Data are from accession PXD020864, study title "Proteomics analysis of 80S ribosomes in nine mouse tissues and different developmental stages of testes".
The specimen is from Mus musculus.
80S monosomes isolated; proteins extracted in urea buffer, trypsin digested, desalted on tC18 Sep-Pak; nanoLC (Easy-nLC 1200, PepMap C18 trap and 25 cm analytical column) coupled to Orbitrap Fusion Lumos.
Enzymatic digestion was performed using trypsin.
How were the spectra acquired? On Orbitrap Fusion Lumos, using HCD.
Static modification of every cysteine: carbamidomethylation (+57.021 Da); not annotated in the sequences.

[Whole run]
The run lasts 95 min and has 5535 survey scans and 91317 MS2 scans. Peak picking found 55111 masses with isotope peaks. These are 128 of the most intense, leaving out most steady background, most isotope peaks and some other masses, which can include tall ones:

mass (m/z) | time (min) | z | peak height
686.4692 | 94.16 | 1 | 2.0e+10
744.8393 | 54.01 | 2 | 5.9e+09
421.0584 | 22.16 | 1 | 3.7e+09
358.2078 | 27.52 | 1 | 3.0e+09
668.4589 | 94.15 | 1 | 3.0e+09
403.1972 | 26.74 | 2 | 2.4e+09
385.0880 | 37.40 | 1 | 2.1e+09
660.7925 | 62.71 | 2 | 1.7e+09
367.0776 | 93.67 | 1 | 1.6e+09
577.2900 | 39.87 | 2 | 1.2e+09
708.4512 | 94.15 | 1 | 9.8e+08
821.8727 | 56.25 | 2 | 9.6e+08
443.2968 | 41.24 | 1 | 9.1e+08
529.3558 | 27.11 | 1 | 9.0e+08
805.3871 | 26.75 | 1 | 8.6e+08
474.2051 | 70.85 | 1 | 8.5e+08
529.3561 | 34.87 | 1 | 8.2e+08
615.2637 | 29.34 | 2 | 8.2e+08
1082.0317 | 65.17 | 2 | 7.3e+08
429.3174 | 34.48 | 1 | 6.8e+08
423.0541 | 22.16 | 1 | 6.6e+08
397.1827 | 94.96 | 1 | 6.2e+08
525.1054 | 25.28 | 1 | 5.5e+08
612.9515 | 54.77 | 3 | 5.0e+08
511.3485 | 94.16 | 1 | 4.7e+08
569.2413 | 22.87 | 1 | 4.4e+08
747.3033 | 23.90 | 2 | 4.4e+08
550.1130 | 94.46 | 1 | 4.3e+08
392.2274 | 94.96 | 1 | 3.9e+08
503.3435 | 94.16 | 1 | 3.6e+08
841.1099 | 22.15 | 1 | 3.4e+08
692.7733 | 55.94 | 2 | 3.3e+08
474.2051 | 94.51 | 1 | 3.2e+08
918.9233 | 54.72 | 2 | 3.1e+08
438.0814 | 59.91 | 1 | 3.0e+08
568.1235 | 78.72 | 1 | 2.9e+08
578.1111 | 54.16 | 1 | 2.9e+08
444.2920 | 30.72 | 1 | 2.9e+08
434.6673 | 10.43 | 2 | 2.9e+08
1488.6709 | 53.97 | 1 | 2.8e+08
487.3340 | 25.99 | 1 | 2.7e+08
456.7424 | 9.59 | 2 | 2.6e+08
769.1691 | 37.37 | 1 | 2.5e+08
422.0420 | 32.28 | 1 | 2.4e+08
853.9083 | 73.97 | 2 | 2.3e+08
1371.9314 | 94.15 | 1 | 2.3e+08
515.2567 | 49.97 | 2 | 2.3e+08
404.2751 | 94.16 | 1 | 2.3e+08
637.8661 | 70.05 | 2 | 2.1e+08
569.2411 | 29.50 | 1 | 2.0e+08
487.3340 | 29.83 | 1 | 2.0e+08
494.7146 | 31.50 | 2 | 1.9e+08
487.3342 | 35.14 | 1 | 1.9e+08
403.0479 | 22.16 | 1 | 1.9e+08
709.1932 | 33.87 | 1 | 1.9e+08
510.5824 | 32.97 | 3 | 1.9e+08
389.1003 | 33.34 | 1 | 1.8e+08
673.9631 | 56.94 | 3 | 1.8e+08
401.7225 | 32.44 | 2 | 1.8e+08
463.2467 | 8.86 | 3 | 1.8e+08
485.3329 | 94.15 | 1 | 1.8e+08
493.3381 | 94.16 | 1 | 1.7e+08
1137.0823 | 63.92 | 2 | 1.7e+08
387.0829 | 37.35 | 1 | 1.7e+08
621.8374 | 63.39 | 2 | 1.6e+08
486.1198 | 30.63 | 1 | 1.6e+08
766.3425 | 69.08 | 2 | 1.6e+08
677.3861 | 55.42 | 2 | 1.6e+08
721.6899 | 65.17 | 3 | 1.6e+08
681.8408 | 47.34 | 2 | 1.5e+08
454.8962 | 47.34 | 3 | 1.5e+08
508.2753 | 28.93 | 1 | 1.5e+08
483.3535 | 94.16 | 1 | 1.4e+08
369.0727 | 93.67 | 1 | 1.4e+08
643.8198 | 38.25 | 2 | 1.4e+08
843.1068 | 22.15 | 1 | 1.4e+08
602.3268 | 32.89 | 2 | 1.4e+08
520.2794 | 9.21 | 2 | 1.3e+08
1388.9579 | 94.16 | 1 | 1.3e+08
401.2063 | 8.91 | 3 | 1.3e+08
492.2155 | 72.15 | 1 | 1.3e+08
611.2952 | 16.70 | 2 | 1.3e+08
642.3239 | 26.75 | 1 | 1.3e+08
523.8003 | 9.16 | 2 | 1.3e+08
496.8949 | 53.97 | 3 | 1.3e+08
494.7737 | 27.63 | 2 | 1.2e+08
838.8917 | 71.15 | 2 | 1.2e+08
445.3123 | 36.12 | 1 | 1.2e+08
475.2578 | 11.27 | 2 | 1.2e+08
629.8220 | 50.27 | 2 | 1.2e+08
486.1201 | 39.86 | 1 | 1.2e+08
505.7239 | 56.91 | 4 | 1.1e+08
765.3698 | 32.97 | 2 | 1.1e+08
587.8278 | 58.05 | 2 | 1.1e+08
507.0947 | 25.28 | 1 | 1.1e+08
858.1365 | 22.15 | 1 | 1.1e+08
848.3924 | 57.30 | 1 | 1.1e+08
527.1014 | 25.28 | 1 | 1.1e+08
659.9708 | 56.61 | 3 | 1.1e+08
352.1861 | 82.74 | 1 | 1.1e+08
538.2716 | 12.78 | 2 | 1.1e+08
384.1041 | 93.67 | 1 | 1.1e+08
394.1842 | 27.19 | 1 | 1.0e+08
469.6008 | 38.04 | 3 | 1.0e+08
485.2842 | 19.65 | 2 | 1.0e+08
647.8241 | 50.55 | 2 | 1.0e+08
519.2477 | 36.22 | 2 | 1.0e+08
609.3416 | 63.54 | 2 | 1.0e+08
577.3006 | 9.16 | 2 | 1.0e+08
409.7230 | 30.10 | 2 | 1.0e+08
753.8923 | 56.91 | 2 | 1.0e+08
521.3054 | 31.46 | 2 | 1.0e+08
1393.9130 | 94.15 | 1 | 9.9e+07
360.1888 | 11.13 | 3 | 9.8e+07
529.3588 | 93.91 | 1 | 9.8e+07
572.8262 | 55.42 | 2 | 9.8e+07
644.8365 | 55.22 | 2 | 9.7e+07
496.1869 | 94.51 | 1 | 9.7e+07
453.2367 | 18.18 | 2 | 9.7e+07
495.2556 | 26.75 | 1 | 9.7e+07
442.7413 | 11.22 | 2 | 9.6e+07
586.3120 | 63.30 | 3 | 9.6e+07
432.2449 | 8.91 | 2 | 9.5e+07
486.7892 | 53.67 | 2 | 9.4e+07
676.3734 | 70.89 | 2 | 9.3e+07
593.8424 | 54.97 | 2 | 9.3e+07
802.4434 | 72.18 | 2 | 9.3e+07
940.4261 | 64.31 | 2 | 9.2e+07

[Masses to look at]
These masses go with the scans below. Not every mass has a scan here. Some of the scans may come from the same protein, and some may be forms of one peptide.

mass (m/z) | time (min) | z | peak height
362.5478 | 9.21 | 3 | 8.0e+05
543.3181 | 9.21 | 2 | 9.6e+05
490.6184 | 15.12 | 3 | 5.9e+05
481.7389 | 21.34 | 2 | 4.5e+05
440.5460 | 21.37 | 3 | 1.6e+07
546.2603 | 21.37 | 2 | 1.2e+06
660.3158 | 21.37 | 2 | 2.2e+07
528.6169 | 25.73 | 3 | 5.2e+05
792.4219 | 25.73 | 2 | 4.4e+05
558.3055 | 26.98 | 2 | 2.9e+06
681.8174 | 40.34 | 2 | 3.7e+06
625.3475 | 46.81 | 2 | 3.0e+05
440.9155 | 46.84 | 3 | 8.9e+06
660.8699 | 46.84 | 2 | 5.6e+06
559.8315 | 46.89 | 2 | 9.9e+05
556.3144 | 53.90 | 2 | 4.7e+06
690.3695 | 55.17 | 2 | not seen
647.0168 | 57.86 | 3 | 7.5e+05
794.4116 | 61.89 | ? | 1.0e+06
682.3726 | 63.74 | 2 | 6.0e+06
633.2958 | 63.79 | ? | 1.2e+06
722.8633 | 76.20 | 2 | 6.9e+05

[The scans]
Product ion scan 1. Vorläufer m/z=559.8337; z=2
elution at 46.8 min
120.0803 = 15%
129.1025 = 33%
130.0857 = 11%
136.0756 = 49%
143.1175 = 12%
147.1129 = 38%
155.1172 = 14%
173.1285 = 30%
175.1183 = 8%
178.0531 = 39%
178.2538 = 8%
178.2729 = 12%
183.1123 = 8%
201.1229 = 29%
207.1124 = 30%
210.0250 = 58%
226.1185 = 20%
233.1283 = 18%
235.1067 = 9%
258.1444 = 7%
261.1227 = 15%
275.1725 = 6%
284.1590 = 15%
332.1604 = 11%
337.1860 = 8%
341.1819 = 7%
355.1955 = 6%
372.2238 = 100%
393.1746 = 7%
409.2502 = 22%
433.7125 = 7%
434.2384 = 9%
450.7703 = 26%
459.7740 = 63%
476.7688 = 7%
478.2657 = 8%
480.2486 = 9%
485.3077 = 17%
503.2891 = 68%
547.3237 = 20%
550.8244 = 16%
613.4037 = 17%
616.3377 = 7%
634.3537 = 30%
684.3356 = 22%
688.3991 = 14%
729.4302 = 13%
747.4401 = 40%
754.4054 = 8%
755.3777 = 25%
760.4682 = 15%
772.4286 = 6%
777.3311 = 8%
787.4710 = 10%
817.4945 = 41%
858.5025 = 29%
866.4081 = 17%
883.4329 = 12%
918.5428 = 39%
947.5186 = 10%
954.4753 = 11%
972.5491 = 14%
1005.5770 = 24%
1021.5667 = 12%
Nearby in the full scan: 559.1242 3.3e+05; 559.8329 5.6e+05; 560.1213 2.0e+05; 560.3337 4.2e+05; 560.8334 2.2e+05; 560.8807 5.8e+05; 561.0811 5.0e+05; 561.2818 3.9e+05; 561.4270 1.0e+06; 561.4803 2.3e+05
Putative peptide: LSTGFKIPQK (near certain)
From: Carbamoyl-phosphate synthase [ammonia], mitochondrial (Cps1, Q8C196)
Annotation:
120.0803: Imm-F
129.1025: y1-18
130.0857: y1-17
147.1129: y1
173.1285: a2
183.1123: b2-18
201.1229: b2
226.1185: internal-PQ
258.1444: y2-17
275.1725: y2
284.1590: b3-18
341.1819: b4-18
355.1955: y3-17
372.2238: y3
393.1746: internal-STGF
409.2502: y7^2+
434.2384: internal-TGFK
450.7703: y8-18^2+
459.7740: y8^2+
478.2657: b9-17^2+
485.3077: y4
503.2891: y9^2+
550.8244: parent-18^2+
613.4037: y5
616.3377: b6-18
634.3537: b6
729.4302: b7-18
747.4401: b7
760.4682: y6
817.4945: y7
918.5428: y8
972.5491: b9
1005.5770: y9

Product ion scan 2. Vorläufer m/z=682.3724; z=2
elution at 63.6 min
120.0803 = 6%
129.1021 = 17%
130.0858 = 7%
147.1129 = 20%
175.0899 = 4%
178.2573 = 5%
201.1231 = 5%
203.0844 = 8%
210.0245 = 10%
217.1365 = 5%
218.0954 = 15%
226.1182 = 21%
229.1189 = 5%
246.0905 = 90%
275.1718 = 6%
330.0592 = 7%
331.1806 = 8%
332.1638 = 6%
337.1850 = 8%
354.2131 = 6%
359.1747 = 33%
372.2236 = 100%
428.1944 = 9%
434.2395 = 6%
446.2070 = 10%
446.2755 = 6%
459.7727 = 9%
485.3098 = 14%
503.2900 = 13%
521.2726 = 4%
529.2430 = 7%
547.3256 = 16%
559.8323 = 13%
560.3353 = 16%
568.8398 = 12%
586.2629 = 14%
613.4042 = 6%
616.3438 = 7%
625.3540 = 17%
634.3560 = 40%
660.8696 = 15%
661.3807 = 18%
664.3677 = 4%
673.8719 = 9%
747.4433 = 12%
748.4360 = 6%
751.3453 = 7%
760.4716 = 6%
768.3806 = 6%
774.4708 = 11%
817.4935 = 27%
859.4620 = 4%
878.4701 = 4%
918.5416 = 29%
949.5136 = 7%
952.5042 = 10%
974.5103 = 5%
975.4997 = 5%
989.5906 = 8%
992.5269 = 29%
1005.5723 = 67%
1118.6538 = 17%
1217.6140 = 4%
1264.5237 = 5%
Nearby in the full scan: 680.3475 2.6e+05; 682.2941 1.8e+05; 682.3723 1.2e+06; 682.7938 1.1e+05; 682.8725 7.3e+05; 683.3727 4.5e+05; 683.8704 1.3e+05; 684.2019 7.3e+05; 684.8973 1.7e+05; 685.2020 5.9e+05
Against scan 1, this peptide measures about 245.08 Da heavier. Shared peaks include scan 1's y4, y5, y6, y7, y8, y8^2+, y9 and y9^2+. Shifted by that mass: that scan's b2 to 446.2070 (b4 here), b7 to 992.5269 (b9 here).
Putative peptide: (carb)-AMLSTGFKIPQK (very likely)
From: Carbamoyl-phosphate synthase [ammonia], mitochondrial (Cps1, Q8C196)
Annotation:
120.0803: Imm-F
129.1021: y1-18
130.0858: y1-17
147.1129: y1
201.1231: internal-LS
218.0954: a2
226.1182: internal-PQ
246.0905: b2
275.1718: y2
331.1806: a3
332.1638: internal-MLS
354.2131: y3-18
359.1747: b3
372.2236: y3
428.1944: b4-18
434.2395: internal-TGFK
446.2070: b4
446.2755: internal-GFKI
459.7727: y8^2+
485.3098: y4
503.2900: y9^2+
529.2430: b5-18
559.8323: y10^2+
560.3353: y10^2+ isotope
586.2629: b6-18
613.4042: y5
616.3438: y11-18^2+
625.3540: y11^2+
751.3453: b7
760.4716: y6
817.4935: y7
918.5416: y8
974.5103: b9-18
975.4997: b9-17
992.5269: b9
1005.5723: y9
1118.6538: y10

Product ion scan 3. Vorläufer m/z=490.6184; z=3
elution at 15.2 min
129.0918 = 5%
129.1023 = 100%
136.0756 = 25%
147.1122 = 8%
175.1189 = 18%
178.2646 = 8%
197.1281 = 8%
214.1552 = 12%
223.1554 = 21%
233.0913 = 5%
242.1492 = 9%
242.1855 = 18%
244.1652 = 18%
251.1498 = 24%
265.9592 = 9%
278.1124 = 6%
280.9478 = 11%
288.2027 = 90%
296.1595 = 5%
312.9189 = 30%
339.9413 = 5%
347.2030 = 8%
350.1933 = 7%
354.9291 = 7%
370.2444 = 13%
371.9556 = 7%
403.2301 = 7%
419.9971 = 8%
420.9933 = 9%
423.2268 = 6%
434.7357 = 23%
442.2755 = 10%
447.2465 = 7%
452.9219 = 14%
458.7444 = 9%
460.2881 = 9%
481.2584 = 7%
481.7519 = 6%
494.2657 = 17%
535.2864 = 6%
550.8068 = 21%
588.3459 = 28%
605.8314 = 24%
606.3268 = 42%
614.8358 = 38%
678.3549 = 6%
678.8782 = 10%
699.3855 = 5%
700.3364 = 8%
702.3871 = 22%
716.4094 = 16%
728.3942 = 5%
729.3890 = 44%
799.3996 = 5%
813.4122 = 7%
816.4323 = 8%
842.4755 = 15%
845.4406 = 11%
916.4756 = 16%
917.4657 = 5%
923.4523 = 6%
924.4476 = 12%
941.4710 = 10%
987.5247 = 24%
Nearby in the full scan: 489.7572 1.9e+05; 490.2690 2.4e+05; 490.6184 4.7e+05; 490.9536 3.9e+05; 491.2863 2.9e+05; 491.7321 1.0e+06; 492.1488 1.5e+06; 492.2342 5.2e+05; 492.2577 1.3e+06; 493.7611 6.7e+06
Putative peptide: LKQLAAEQGKDIR (near certain)
From: Electron transfer flavoprotein-ubiquinone oxidoreductase, mitochondrial (Etfdh, Q921G7)
Annotation:
175.1189: y1
214.1552: internal-QL-28
242.1492: internal-QL
242.1855: b2
288.2027: y2
350.1933: y6-17^2+
370.2444: b3
403.2301: y3
423.2268: y7^2+
452.9219: y12^3+
458.7444: y8^2+
494.2657: y9^2+
550.8068: y10^2+
588.3459: y5
605.8314: y11-18^2+
606.3268: y11-17^2+
614.8358: y11^2+
678.8782: y12^2+
699.3855: y6-17
716.4094: y6
845.4406: y7
916.4756: y8
987.5247: y9

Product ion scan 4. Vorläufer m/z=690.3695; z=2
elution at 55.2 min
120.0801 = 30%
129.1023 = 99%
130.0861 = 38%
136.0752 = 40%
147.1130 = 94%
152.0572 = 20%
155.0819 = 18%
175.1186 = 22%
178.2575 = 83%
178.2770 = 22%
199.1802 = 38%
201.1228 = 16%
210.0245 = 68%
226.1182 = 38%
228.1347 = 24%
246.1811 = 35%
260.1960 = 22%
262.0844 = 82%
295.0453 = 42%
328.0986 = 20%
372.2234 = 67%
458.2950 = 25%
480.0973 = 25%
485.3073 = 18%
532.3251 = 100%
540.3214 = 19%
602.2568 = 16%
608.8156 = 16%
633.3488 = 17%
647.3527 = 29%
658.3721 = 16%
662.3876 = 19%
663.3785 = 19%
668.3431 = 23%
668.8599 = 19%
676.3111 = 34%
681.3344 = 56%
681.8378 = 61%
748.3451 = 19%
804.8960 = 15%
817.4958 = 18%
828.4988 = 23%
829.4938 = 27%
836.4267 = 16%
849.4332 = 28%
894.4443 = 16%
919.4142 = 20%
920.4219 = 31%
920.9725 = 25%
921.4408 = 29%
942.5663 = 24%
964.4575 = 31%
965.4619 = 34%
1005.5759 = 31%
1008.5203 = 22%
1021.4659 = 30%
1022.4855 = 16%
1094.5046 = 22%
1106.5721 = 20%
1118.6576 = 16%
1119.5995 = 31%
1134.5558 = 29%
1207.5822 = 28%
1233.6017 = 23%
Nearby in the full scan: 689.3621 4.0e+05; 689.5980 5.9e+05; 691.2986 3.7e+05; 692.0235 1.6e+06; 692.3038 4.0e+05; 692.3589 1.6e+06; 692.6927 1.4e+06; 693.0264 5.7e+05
Relative to scan 2, the neutral mass is about 15.99 Da heavier. The peaks in common include scan 2's y1, y3, y4, y7, y9 and y10. Moved by the same mass, divided by the ion's charge: scan 2's b2 to 262.0844, b9 to 1008.5203, y11^2+ to 633.3488.
Putative peptide: (carb)-AM(ox)LSTGFKIPQK (very likely)
From: Carbamoyl-phosphate synthase [ammonia], mitochondrial (Cps1, Q8C196)
Annotation:
120.0801: Imm-F
129.1023: y1-18
130.0861: y1-17
147.1130: y1
262.0844: b2
372.2234: y3
485.3073: y4
602.2568: b6-18
608.8156: b11-17^2+
633.3488: y11^2+
658.3721: parent-64^2+
817.4958: y7
1005.5759: y9
1008.5203: b9
1118.6576: y10

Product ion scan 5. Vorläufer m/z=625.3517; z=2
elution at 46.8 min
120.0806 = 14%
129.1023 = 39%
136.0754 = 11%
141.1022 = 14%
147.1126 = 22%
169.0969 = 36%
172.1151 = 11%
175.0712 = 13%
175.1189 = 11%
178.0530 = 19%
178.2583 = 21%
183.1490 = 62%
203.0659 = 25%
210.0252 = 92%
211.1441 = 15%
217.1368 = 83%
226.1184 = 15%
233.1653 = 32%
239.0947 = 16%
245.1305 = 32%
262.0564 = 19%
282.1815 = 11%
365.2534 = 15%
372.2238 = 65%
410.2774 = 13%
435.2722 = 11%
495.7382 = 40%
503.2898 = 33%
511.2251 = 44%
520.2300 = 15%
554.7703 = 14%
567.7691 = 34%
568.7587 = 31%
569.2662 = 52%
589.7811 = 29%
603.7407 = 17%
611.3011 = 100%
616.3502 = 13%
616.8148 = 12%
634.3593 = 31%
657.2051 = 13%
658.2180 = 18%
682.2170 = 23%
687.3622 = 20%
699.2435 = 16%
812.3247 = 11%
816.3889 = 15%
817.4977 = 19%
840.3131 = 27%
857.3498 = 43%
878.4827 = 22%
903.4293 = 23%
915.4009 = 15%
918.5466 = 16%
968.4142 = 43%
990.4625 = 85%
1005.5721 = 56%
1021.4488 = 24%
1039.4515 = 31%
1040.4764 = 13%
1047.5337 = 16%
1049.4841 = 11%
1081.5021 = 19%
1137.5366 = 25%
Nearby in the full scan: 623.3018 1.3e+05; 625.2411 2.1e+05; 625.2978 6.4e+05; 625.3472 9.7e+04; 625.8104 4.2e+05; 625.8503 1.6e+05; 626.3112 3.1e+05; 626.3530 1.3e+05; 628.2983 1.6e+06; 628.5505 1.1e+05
Compared with scan 1, this peptide measures about 131.04 Da heavier. Shared peaks include that scan's y1, y3, y7, y8, y9 and y9^2+. Shifted by that mass: scan 1's b7 to 878.4827 (b8 here).
Putative peptide: MLSTGFKIPQK (near certain)
From: Carbamoyl-phosphate synthase [ammonia], mitochondrial (Cps1, Q8C196)
Annotation:
120.0806: Imm-F
129.1023: y1-18
147.1126: y1
217.1368: a2
245.1305: b2
372.2238: y3
503.2898: y9^2+
616.3502: parent-18^2+
817.4977: y7
878.4827: b8
918.5466: y8
1005.5721: y9

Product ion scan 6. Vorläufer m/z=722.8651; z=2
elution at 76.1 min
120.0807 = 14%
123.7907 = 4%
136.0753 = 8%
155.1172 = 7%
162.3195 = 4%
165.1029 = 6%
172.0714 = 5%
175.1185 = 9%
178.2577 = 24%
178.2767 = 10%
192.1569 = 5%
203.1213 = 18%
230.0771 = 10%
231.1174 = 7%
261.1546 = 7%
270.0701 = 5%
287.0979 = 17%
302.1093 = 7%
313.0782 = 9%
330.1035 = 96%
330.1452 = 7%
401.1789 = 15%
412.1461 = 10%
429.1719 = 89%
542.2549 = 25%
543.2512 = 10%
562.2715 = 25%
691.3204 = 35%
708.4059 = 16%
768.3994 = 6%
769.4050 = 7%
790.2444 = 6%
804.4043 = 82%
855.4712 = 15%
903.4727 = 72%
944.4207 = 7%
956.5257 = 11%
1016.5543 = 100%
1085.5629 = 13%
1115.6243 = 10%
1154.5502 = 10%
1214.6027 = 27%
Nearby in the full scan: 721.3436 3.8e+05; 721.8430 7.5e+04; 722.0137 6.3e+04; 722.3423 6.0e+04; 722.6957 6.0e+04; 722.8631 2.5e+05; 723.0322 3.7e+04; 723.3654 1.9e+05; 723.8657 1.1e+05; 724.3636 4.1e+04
Putative peptide: (carb)-GNDVLVIECNLR (likely)
From: Carbamoyl-phosphate synthase [ammonia], mitochondrial (Cps1, Q8C196), if the peptide is right
Annotation:
175.1185: y1
230.0771: internal-ND
302.1093: a3
313.0782: b3-17
330.1035: b3
401.1789: a4
412.1461: b4-17
429.1719: b4
542.2549: b5
562.2715: y4
691.3204: y5
804.4043: y6
903.4727: y7
1016.5543: y8
1115.6243: y9

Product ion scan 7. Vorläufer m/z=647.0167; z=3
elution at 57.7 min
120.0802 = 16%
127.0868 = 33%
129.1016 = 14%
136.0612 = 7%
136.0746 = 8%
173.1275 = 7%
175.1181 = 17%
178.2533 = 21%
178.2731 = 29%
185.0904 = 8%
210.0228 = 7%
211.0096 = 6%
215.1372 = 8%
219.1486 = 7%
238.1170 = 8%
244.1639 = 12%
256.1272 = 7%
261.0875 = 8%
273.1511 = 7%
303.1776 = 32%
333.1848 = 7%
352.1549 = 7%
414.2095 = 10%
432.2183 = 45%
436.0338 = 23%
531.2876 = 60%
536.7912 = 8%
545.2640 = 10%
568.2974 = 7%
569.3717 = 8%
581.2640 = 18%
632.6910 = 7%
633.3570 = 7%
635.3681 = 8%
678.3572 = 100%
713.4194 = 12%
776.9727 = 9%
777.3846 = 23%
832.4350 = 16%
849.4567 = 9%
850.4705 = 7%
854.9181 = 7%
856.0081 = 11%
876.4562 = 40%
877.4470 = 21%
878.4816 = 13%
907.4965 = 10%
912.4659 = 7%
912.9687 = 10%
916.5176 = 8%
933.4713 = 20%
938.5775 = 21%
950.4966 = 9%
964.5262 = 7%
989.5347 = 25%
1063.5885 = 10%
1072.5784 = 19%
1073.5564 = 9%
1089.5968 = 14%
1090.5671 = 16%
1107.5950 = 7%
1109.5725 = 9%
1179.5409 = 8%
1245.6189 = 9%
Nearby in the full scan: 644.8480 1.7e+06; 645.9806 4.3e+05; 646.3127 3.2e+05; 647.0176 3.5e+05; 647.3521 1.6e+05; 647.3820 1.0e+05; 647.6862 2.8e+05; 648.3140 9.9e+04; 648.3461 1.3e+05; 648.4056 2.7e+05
Putative peptide: VSQEHPVVLTK(carb)FVEGAR (very likely)
From: Carbamoyl-phosphate synthase [ammonia], mitochondrial (Cps1, Q8C196)
Annotation:
120.0802: Imm-F
175.1181: y1
215.1372: internal-LT
303.1776: y3
414.2095: y4-18
432.2183: y4
531.2876: y5
536.7912: b10-18^2+
581.2640: b5
678.3572: y6
777.3846: b7
832.4350: y7-17
849.4567: y7
876.4562: b8
933.4713: y8-17
950.4966: y8
989.5347: b9
1063.5885: y9
1072.5784: b10-18
1073.5564: b10-17

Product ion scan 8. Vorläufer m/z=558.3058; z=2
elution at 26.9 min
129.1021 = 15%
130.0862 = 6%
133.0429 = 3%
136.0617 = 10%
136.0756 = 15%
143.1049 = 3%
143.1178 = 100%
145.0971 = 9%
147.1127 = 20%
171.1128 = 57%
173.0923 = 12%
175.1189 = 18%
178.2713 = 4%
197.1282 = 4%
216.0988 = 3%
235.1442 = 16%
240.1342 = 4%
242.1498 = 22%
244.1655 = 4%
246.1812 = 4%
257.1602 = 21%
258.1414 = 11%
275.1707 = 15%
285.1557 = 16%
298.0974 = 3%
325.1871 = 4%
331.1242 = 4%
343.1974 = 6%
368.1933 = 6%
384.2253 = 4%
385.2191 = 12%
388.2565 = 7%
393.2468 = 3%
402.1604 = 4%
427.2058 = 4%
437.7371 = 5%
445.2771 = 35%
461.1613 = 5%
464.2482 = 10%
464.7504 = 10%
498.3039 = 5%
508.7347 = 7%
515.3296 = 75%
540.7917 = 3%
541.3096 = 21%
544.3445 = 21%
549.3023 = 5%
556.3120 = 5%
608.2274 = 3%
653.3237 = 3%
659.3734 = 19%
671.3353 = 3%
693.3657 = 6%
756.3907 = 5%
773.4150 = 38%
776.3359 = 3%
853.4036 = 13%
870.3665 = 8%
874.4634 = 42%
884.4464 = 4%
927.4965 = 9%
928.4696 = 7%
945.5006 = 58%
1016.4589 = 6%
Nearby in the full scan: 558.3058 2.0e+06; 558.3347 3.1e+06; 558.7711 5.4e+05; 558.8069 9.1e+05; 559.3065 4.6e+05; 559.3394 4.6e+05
Putative peptide: GIATNDVGIQK (near certain)
From: Electron transfer flavoprotein-ubiquinone oxidoreductase, mitochondrial (Etfdh, Q921G7)
Annotation:
129.1021: y1-18
130.0862: y1-17
143.1178: a2
145.0971: internal-AT-28
147.1127: y1
171.1128: b2
173.0923: internal-AT
216.0988: internal-TN
242.1498: b3
257.1602: y2-18
258.1414: y2-17
275.1707: y2
325.1871: b4-18
331.1242: internal-TND
343.1974: b4
388.2565: y3
402.1604: internal-ATND
437.7371: y8^2+
445.2771: y4
464.2482: y9-18^2+
464.7504: y9-18^2+ isotope
544.3445: y5
549.3023: parent-18^2+
653.3237: b7-18
659.3734: y6
671.3353: b7
756.3907: y7-17
773.4150: y7
874.4634: y8
927.4965: y9-18
928.4696: y9-17
945.5006: y9

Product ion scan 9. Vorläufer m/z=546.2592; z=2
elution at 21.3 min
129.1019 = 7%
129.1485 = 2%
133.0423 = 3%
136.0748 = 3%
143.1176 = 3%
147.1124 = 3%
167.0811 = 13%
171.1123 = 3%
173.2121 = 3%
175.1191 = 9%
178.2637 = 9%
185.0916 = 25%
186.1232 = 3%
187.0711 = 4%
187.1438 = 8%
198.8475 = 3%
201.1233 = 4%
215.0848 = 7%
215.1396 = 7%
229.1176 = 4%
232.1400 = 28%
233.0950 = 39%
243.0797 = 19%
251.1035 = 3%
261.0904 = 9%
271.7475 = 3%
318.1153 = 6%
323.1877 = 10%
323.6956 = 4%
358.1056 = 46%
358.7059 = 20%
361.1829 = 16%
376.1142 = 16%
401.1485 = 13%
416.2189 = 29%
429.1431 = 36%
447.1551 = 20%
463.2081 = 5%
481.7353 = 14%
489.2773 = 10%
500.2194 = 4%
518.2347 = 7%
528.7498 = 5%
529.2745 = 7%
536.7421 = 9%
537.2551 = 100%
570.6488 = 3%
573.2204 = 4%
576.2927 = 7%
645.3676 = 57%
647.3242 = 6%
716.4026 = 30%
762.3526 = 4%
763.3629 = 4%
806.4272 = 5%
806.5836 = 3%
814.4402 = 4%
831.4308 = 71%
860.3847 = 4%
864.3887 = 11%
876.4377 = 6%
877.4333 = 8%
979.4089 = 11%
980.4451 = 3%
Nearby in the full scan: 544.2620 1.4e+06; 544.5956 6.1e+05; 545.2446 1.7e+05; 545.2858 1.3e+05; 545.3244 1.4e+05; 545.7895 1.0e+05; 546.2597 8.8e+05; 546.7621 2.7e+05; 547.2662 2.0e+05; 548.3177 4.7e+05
Putative peptide: EMDAVGKEGR (near certain)
From: Carbamoyl-phosphate synthase [ammonia], mitochondrial (Cps1, Q8C196)
Annotation:
143.1176: internal-AV-28
171.1123: internal-AV
175.1191: y1
186.1232: internal-GK
187.0711: internal-DA
232.1400: y2
233.0950: a2
243.0797: b2-18
261.0904: b2
323.1877: y6^2+
358.1056: b3-18
358.7059: y7^2+
361.1829: y3
376.1142: b3
416.2189: y8^2+
429.1431: b4-18
447.1551: b4
481.7353: y9^2+
489.2773: y4
529.2745: y5-17
537.2551: parent-18^2+
645.3676: y6
716.4026: y7
831.4308: y8
860.3847: b8

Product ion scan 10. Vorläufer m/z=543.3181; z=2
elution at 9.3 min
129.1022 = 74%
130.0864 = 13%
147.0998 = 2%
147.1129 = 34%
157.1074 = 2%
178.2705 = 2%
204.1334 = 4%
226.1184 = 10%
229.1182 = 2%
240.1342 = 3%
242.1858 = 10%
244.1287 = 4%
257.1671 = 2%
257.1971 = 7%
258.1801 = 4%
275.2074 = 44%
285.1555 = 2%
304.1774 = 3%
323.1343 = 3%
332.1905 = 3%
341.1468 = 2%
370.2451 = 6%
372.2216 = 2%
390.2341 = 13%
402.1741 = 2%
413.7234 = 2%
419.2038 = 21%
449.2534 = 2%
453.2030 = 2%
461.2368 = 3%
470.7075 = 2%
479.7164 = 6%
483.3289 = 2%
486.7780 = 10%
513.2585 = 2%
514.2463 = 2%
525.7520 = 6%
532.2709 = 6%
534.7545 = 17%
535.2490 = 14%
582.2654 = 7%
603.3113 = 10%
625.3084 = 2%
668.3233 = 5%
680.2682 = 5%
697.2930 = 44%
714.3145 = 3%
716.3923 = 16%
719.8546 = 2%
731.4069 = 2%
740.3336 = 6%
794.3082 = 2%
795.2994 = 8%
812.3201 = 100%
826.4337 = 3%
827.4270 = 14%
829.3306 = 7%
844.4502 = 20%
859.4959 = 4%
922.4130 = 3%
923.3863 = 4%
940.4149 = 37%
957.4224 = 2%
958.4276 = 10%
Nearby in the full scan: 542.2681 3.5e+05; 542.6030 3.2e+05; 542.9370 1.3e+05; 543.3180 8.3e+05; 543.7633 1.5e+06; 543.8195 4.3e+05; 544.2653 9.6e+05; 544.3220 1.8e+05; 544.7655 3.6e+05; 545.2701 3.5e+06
Against scan 3, this peptide measures about 384.21 Da lighter. Recurring here: scan 3's b2 and b3. Moved by the same mass: that scan's y5 to 204.1334 (y2 here), y6 to 332.1905 (y3 here), y7 to 461.2368 (y4 here), y8 to 532.2709 (y5 here), y9 to 603.3113 (y6 here).
Putative peptide: LKQLAAEQGK (near certain)
From: Electron transfer flavoprotein-ubiquinone oxidoreductase, mitochondrial (Etfdh, Q921G7)
Annotation:
129.1022: y1-18
130.0864: y1-17
147.1129: y1
204.1334: y2
242.1858: b2
332.1905: y3
370.2451: b3
413.7234: y8-18^2+
461.2368: y4
483.3289: b4
486.7780: y9^2+
532.2709: y5
603.3113: y6
716.3923: y7
826.4337: y8-18
827.4270: y8-17
844.4502: y8

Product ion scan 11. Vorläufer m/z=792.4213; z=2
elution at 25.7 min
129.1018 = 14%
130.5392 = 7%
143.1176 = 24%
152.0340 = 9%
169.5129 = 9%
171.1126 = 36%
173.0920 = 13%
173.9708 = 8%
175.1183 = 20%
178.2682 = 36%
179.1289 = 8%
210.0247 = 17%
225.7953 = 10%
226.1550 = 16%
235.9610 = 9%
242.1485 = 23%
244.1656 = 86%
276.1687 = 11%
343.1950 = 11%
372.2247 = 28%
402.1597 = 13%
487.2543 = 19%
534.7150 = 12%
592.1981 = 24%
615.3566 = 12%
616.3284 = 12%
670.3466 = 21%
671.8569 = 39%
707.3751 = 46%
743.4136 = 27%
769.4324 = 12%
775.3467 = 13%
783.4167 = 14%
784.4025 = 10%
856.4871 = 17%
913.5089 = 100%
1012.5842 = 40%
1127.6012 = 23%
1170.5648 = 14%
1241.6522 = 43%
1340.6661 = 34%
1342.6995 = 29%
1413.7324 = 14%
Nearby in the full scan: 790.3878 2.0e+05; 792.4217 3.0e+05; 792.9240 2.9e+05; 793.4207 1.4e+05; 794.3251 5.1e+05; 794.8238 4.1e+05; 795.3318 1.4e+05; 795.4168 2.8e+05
Relative to scan 8, this peptide measures about 468.23 Da heavier. Shared peaks include scan 8's b2, b3 and b4. Shifted by that mass: scan 8's y1 to 615.3566 (y6 here), y2 to 743.4136 (y7 here), y3 to 856.4871 (y8 here), y4 to 913.5089 (y9 here), y5 to 1012.5842 (y10 here).
Putative peptide: GIATNDVGIQKDGAPK (near certain)
From: Electron transfer flavoprotein-ubiquinone oxidoreductase, mitochondrial (Etfdh, Q921G7)
Annotation:
129.1018: y1-18
143.1176: a2
171.1126: b2
173.0920: internal-AT
226.1550: y2-18
242.1485: b3
244.1656: y2
343.1950: b4
372.2247: y4
402.1597: internal-ATND
487.2543: y5
615.3566: y6
671.8569: y13^2+
707.3751: y14^2+
743.4136: y7
783.4167: parent-18^2+
856.4871: y8
913.5089: y9
1012.5842: y10
1127.6012: y11
1241.6522: y12
1340.6661: b14
1342.6995: y13
1413.7324: y14

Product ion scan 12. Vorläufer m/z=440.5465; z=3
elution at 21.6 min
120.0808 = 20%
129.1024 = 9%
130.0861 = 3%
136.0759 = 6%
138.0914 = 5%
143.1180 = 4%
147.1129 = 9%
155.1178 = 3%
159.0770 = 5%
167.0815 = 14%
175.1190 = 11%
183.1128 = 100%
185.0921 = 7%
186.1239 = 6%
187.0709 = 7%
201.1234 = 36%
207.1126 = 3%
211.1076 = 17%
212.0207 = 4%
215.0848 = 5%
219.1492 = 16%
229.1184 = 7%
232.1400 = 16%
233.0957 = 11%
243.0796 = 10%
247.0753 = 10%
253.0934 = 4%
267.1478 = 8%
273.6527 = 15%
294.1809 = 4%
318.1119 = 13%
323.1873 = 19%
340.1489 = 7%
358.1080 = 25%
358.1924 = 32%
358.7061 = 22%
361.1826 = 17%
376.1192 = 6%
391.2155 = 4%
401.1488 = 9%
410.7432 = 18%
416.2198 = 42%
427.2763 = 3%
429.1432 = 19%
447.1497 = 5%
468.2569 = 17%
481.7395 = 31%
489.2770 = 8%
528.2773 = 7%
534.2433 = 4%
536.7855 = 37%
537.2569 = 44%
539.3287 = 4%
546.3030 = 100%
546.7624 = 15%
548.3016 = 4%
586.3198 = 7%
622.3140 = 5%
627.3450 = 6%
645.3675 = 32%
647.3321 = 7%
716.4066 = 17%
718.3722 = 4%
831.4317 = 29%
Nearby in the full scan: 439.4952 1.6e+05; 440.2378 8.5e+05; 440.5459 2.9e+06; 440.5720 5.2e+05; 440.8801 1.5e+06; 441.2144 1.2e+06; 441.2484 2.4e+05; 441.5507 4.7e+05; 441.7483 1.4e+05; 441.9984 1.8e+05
Relative to scan 9, this peptide measures about 228.11 Da heavier. The two peak together, so the shorter may have broken off the longer in the ion source. Recurring here: that scan's y4, y6, y6^2+, y7, y7^2+, y8, y8^2+ and y9^2+.
Putative peptide: EVEMDAVGKEGR (near certain)
From: Carbamoyl-phosphate synthase [ammonia], mitochondrial (Cps1, Q8C196)
Annotation:
159.0770: internal-DA-28
175.1190: y1
186.1239: internal-GK
187.0709: internal-DA
201.1234: a2
211.1076: b2-18
229.1184: b2
232.1400: y2
247.0753: internal-MD
273.6527: y5^2+
318.1119: internal-MDA
323.1873: y6^2+
340.1489: b3-18
358.1080: internal-EMD-18
358.7061: y7^2+
361.1826: y3
376.1192: internal-EMD
416.2198: y8^2+
481.7395: y9^2+
489.2770: y4
537.2569: y10-18^2+
546.3030: y5
645.3675: y6
716.4066: y7
831.4317: y8

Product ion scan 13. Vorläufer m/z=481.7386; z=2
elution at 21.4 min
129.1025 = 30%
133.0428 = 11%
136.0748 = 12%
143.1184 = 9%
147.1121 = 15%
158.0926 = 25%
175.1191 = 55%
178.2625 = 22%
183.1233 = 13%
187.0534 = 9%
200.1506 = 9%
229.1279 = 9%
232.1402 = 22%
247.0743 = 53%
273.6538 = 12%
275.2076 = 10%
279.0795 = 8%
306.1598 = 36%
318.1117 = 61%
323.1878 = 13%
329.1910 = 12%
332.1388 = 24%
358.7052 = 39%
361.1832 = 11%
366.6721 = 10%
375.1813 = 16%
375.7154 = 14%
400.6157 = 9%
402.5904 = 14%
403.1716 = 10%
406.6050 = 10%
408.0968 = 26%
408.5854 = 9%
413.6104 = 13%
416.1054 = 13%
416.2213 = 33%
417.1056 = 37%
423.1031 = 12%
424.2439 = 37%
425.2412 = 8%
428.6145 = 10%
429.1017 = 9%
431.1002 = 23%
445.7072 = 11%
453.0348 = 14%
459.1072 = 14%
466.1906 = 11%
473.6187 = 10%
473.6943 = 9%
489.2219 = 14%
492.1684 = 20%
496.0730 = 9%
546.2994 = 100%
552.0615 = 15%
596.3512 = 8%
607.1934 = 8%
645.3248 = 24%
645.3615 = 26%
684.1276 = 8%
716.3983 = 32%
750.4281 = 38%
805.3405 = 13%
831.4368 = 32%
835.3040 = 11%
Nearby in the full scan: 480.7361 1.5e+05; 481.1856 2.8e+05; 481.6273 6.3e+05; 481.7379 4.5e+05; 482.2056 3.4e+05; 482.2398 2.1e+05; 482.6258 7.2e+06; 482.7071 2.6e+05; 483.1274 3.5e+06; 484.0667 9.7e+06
Against scan 9, the neutral mass is about 129.04 Da lighter. The two peak together, so the shorter may have broken off the longer in the ion source. The peaks in common include scan 9's y2, y3, y6, y6^2+, y7, y7^2+, y8 and y8^2+. Moved by the same mass: that scan's b3 to 247.0743 (b2 here), b4 to 318.1117 (b3 here).
Putative peptide: MDAVGKEGR (near certain)
From: Carbamoyl-phosphate synthase [ammonia], mitochondrial (Cps1, Q8C196)
Annotation:
158.0926: y1-17
175.1191: y1
232.1402: y2
247.0743: b2
273.6538: y5^2+
318.1117: b3
323.1878: y6^2+
358.7052: y7^2+
361.1832: y3
416.2213: y8^2+
546.2994: y5
645.3615: y6
716.3983: y7
831.4368: y8

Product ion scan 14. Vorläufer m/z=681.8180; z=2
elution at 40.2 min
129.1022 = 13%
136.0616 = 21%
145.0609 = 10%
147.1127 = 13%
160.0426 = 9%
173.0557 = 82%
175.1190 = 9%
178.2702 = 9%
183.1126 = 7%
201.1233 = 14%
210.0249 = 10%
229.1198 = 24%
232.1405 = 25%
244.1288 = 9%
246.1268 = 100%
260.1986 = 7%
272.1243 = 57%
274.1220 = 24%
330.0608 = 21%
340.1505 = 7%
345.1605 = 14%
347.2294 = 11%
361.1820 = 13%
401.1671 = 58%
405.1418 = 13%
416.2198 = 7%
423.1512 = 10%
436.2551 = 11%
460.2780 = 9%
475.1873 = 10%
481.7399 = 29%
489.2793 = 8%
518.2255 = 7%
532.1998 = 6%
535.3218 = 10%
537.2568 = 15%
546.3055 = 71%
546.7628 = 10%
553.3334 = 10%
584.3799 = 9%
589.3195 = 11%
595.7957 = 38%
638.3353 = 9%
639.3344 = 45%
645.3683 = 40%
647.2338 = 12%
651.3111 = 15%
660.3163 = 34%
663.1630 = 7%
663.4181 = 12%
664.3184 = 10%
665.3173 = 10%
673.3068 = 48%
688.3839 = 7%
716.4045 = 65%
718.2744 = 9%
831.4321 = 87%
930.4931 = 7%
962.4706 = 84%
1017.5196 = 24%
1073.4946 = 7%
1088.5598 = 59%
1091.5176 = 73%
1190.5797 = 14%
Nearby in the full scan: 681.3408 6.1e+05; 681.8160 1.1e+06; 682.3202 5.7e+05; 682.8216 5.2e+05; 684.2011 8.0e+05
Against scan 12, the neutral mass is about 43.00 Da heavier. The peaks in common include scan 12's y2, y3, y4, y6, y7, y8, y8^2+ and y9^2+. Moved by the same mass: scan 12's b2 to 272.1243.
Putative peptide: (carb)-EVEMDAVGKEGR (very likely)
From: Carbamoyl-phosphate synthase [ammonia], mitochondrial (Cps1, Q8C196)
Annotation:
145.0609: a1
173.0557: b1
175.1190: y1
201.1233: internal-VE-28
229.1198: internal-VE
232.1405: y2
244.1288: a2
272.1243: b2
361.1820: y3
401.1671: b3
416.2198: y8^2+
475.1873: internal-VEMD
481.7399: y9^2+
489.2793: y4
537.2568: y10-18^2+
595.7957: y11^2+
645.3683: y6
647.2338: b5
673.3068: parent-17^2+
716.4045: y7
718.2744: b6
831.4321: y8
962.4706: y9
1091.5176: y10
1190.5797: y11

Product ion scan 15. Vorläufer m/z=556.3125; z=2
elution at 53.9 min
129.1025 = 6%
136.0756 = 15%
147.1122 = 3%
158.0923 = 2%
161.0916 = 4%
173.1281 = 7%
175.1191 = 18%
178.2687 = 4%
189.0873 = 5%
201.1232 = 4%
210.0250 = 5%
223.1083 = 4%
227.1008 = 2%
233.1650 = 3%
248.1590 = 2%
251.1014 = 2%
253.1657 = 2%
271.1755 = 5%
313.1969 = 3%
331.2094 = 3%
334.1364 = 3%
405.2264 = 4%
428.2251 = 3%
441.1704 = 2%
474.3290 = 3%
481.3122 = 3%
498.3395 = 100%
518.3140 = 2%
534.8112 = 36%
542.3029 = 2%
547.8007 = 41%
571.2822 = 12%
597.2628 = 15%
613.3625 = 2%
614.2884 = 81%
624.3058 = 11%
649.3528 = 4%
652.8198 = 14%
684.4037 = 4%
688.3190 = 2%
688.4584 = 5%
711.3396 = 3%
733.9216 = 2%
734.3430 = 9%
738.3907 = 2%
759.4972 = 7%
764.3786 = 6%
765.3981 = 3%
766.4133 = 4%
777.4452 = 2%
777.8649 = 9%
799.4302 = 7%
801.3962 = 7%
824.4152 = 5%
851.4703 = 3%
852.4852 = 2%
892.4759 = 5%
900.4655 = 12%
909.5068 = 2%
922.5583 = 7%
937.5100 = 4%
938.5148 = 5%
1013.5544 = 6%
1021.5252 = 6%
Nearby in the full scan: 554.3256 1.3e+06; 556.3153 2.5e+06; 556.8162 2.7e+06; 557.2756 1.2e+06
Putative peptide: (carb)-LRDADPILR (likely)
From: Carbamoyl-phosphate synthase [ammonia], mitochondrial (Cps1, Q8C196), if the peptide is right
Annotation:
129.1025: a1
158.0923: y1-17
175.1191: y1
271.1755: y2-17
313.1969: b2
428.2251: b3
481.3122: y4-17
498.3395: y4
547.8007: parent-17^2+
597.2628: b5-17
613.3625: y5
614.2884: b5
684.4037: y6
711.3396: b6
799.4302: y7
937.5100: b8
938.5148: b8 isotope

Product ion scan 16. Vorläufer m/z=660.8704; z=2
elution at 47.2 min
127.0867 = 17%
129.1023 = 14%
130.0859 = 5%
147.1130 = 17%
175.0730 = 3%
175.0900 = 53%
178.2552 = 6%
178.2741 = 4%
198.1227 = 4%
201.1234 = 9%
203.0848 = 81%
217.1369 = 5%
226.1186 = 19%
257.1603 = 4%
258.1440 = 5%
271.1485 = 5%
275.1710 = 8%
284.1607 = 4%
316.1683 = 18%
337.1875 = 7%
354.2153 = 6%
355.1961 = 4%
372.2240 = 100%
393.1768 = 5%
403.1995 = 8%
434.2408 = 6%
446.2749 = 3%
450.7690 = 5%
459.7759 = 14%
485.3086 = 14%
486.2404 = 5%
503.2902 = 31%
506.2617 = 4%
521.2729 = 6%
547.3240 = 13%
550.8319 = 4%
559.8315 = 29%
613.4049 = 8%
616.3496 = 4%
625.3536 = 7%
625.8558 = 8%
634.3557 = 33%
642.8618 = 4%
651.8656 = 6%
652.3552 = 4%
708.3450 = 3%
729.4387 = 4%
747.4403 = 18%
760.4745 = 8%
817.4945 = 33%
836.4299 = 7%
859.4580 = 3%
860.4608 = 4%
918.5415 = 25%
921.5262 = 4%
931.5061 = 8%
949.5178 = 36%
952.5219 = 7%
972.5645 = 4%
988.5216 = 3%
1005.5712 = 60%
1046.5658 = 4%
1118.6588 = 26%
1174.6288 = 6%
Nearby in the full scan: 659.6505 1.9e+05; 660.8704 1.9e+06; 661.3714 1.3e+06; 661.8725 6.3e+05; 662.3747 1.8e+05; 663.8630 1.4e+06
Against scan 2, this peptide measures about 43.00 Da lighter. The peaks in common include that scan's y7, y8, y8^2+, y9, y9^2+, y10, y10^2+ and y11^2+. Shifted by that mass: scan 2's b2 to 203.0848, b3 to 316.1683, b4 to 403.1995, b7 to 708.3450, b9 to 949.5178.
Putative peptide: AMLSTGFKIPQK (near certain)
From: Carbamoyl-phosphate synthase [ammonia], mitochondrial (Cps1, Q8C196)
Annotation:
129.1023: y1-18
130.0859: y1-17
147.1130: y1
175.0900: a2
198.1227: internal-PQ-28
201.1234: internal-LS
203.0848: b2
226.1186: internal-PQ
257.1603: y2-18
258.1440: y2-17
275.1710: y2
316.1683: b3
354.2153: y3-18
355.1961: y3-17
372.2240: y3
393.1768: internal-STGF
403.1995: b4
434.2408: internal-TGFK
446.2749: internal-GFKI
450.7690: y8-18^2+
459.7759: y8^2+
485.3086: y4
486.2404: b5-18
503.2902: y9^2+
550.8319: y10-18^2+
559.8315: y10^2+
613.4049: y5
616.3496: y11-18^2+
625.3536: y11^2+
625.8558: y11^2+ isotope
651.8656: parent-18^2+
652.3552: parent-17^2+
708.3450: b7
760.4745: y6
817.4945: y7
836.4299: b8
918.5415: y8
921.5262: a9
931.5061: b9-18
949.5178: b9
1005.5712: y9
1046.5658: b10
1118.6588: y10
1174.6288: b11

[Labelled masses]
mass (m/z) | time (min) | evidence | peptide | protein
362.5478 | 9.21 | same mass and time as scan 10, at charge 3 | LKQLAAEQGK | Etfdh
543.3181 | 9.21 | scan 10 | LKQLAAEQGK | Etfdh
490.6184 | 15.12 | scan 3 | LKQLAAEQGKDIR | Etfdh
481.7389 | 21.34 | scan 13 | MDAVGKEGR | Cps1
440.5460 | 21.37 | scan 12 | EVEMDAVGKEGR | Cps1
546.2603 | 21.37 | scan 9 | EMDAVGKEGR | Cps1
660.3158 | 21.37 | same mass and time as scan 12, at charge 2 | EVEMDAVGKEGR | Cps1
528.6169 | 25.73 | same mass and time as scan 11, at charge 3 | GIATNDVGIQKDGAPK | Etfdh
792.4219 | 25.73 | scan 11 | GIATNDVGIQKDGAPK | Etfdh
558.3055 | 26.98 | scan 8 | GIATNDVGIQK | Etfdh
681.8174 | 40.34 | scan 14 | (carb)-EVEMDAVGKEGR | Cps1
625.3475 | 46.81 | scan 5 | MLSTGFKIPQK | Cps1
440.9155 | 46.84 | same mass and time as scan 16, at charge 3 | AMLSTGFKIPQK | Cps1
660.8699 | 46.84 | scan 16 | AMLSTGFKIPQK | Cps1
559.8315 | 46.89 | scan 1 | LSTGFKIPQK | Cps1
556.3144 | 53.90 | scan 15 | (carb)-LRDADPILR (uncertain) | Cps1, if the peptide is right
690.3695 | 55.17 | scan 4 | (carb)-AM(ox)LSTGFKIPQK | Cps1
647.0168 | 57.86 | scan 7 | VSQEHPVVLTK(carb)FVEGAR | Cps1
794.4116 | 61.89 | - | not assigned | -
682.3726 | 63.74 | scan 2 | (carb)-AMLSTGFKIPQK | Cps1
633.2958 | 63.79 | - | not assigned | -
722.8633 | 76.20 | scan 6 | (carb)-GNDVLVIECNLR (uncertain) | Cps1, if the peptide is right

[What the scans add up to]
- Scans 1, 2, 4, 5, 7, 9, 12, 13, 14 and 16: 7 peptides of Carbamoyl-phosphate synthase [ammonia], mitochondrial (Cps1, Q8C196). These scans cover residues 1158-1186 and 1349-1360 of its 1500 residues. Scans 6 and 15 may belong here too.
- Scans 3, 8, 10 and 11: 4 peptides of Electron transfer flavoprotein-ubiquinone oxidoreductase, mitochondrial (Etfdh, Q921G7). These scans cover residues 86-98 and 212-227 of its 616 residues.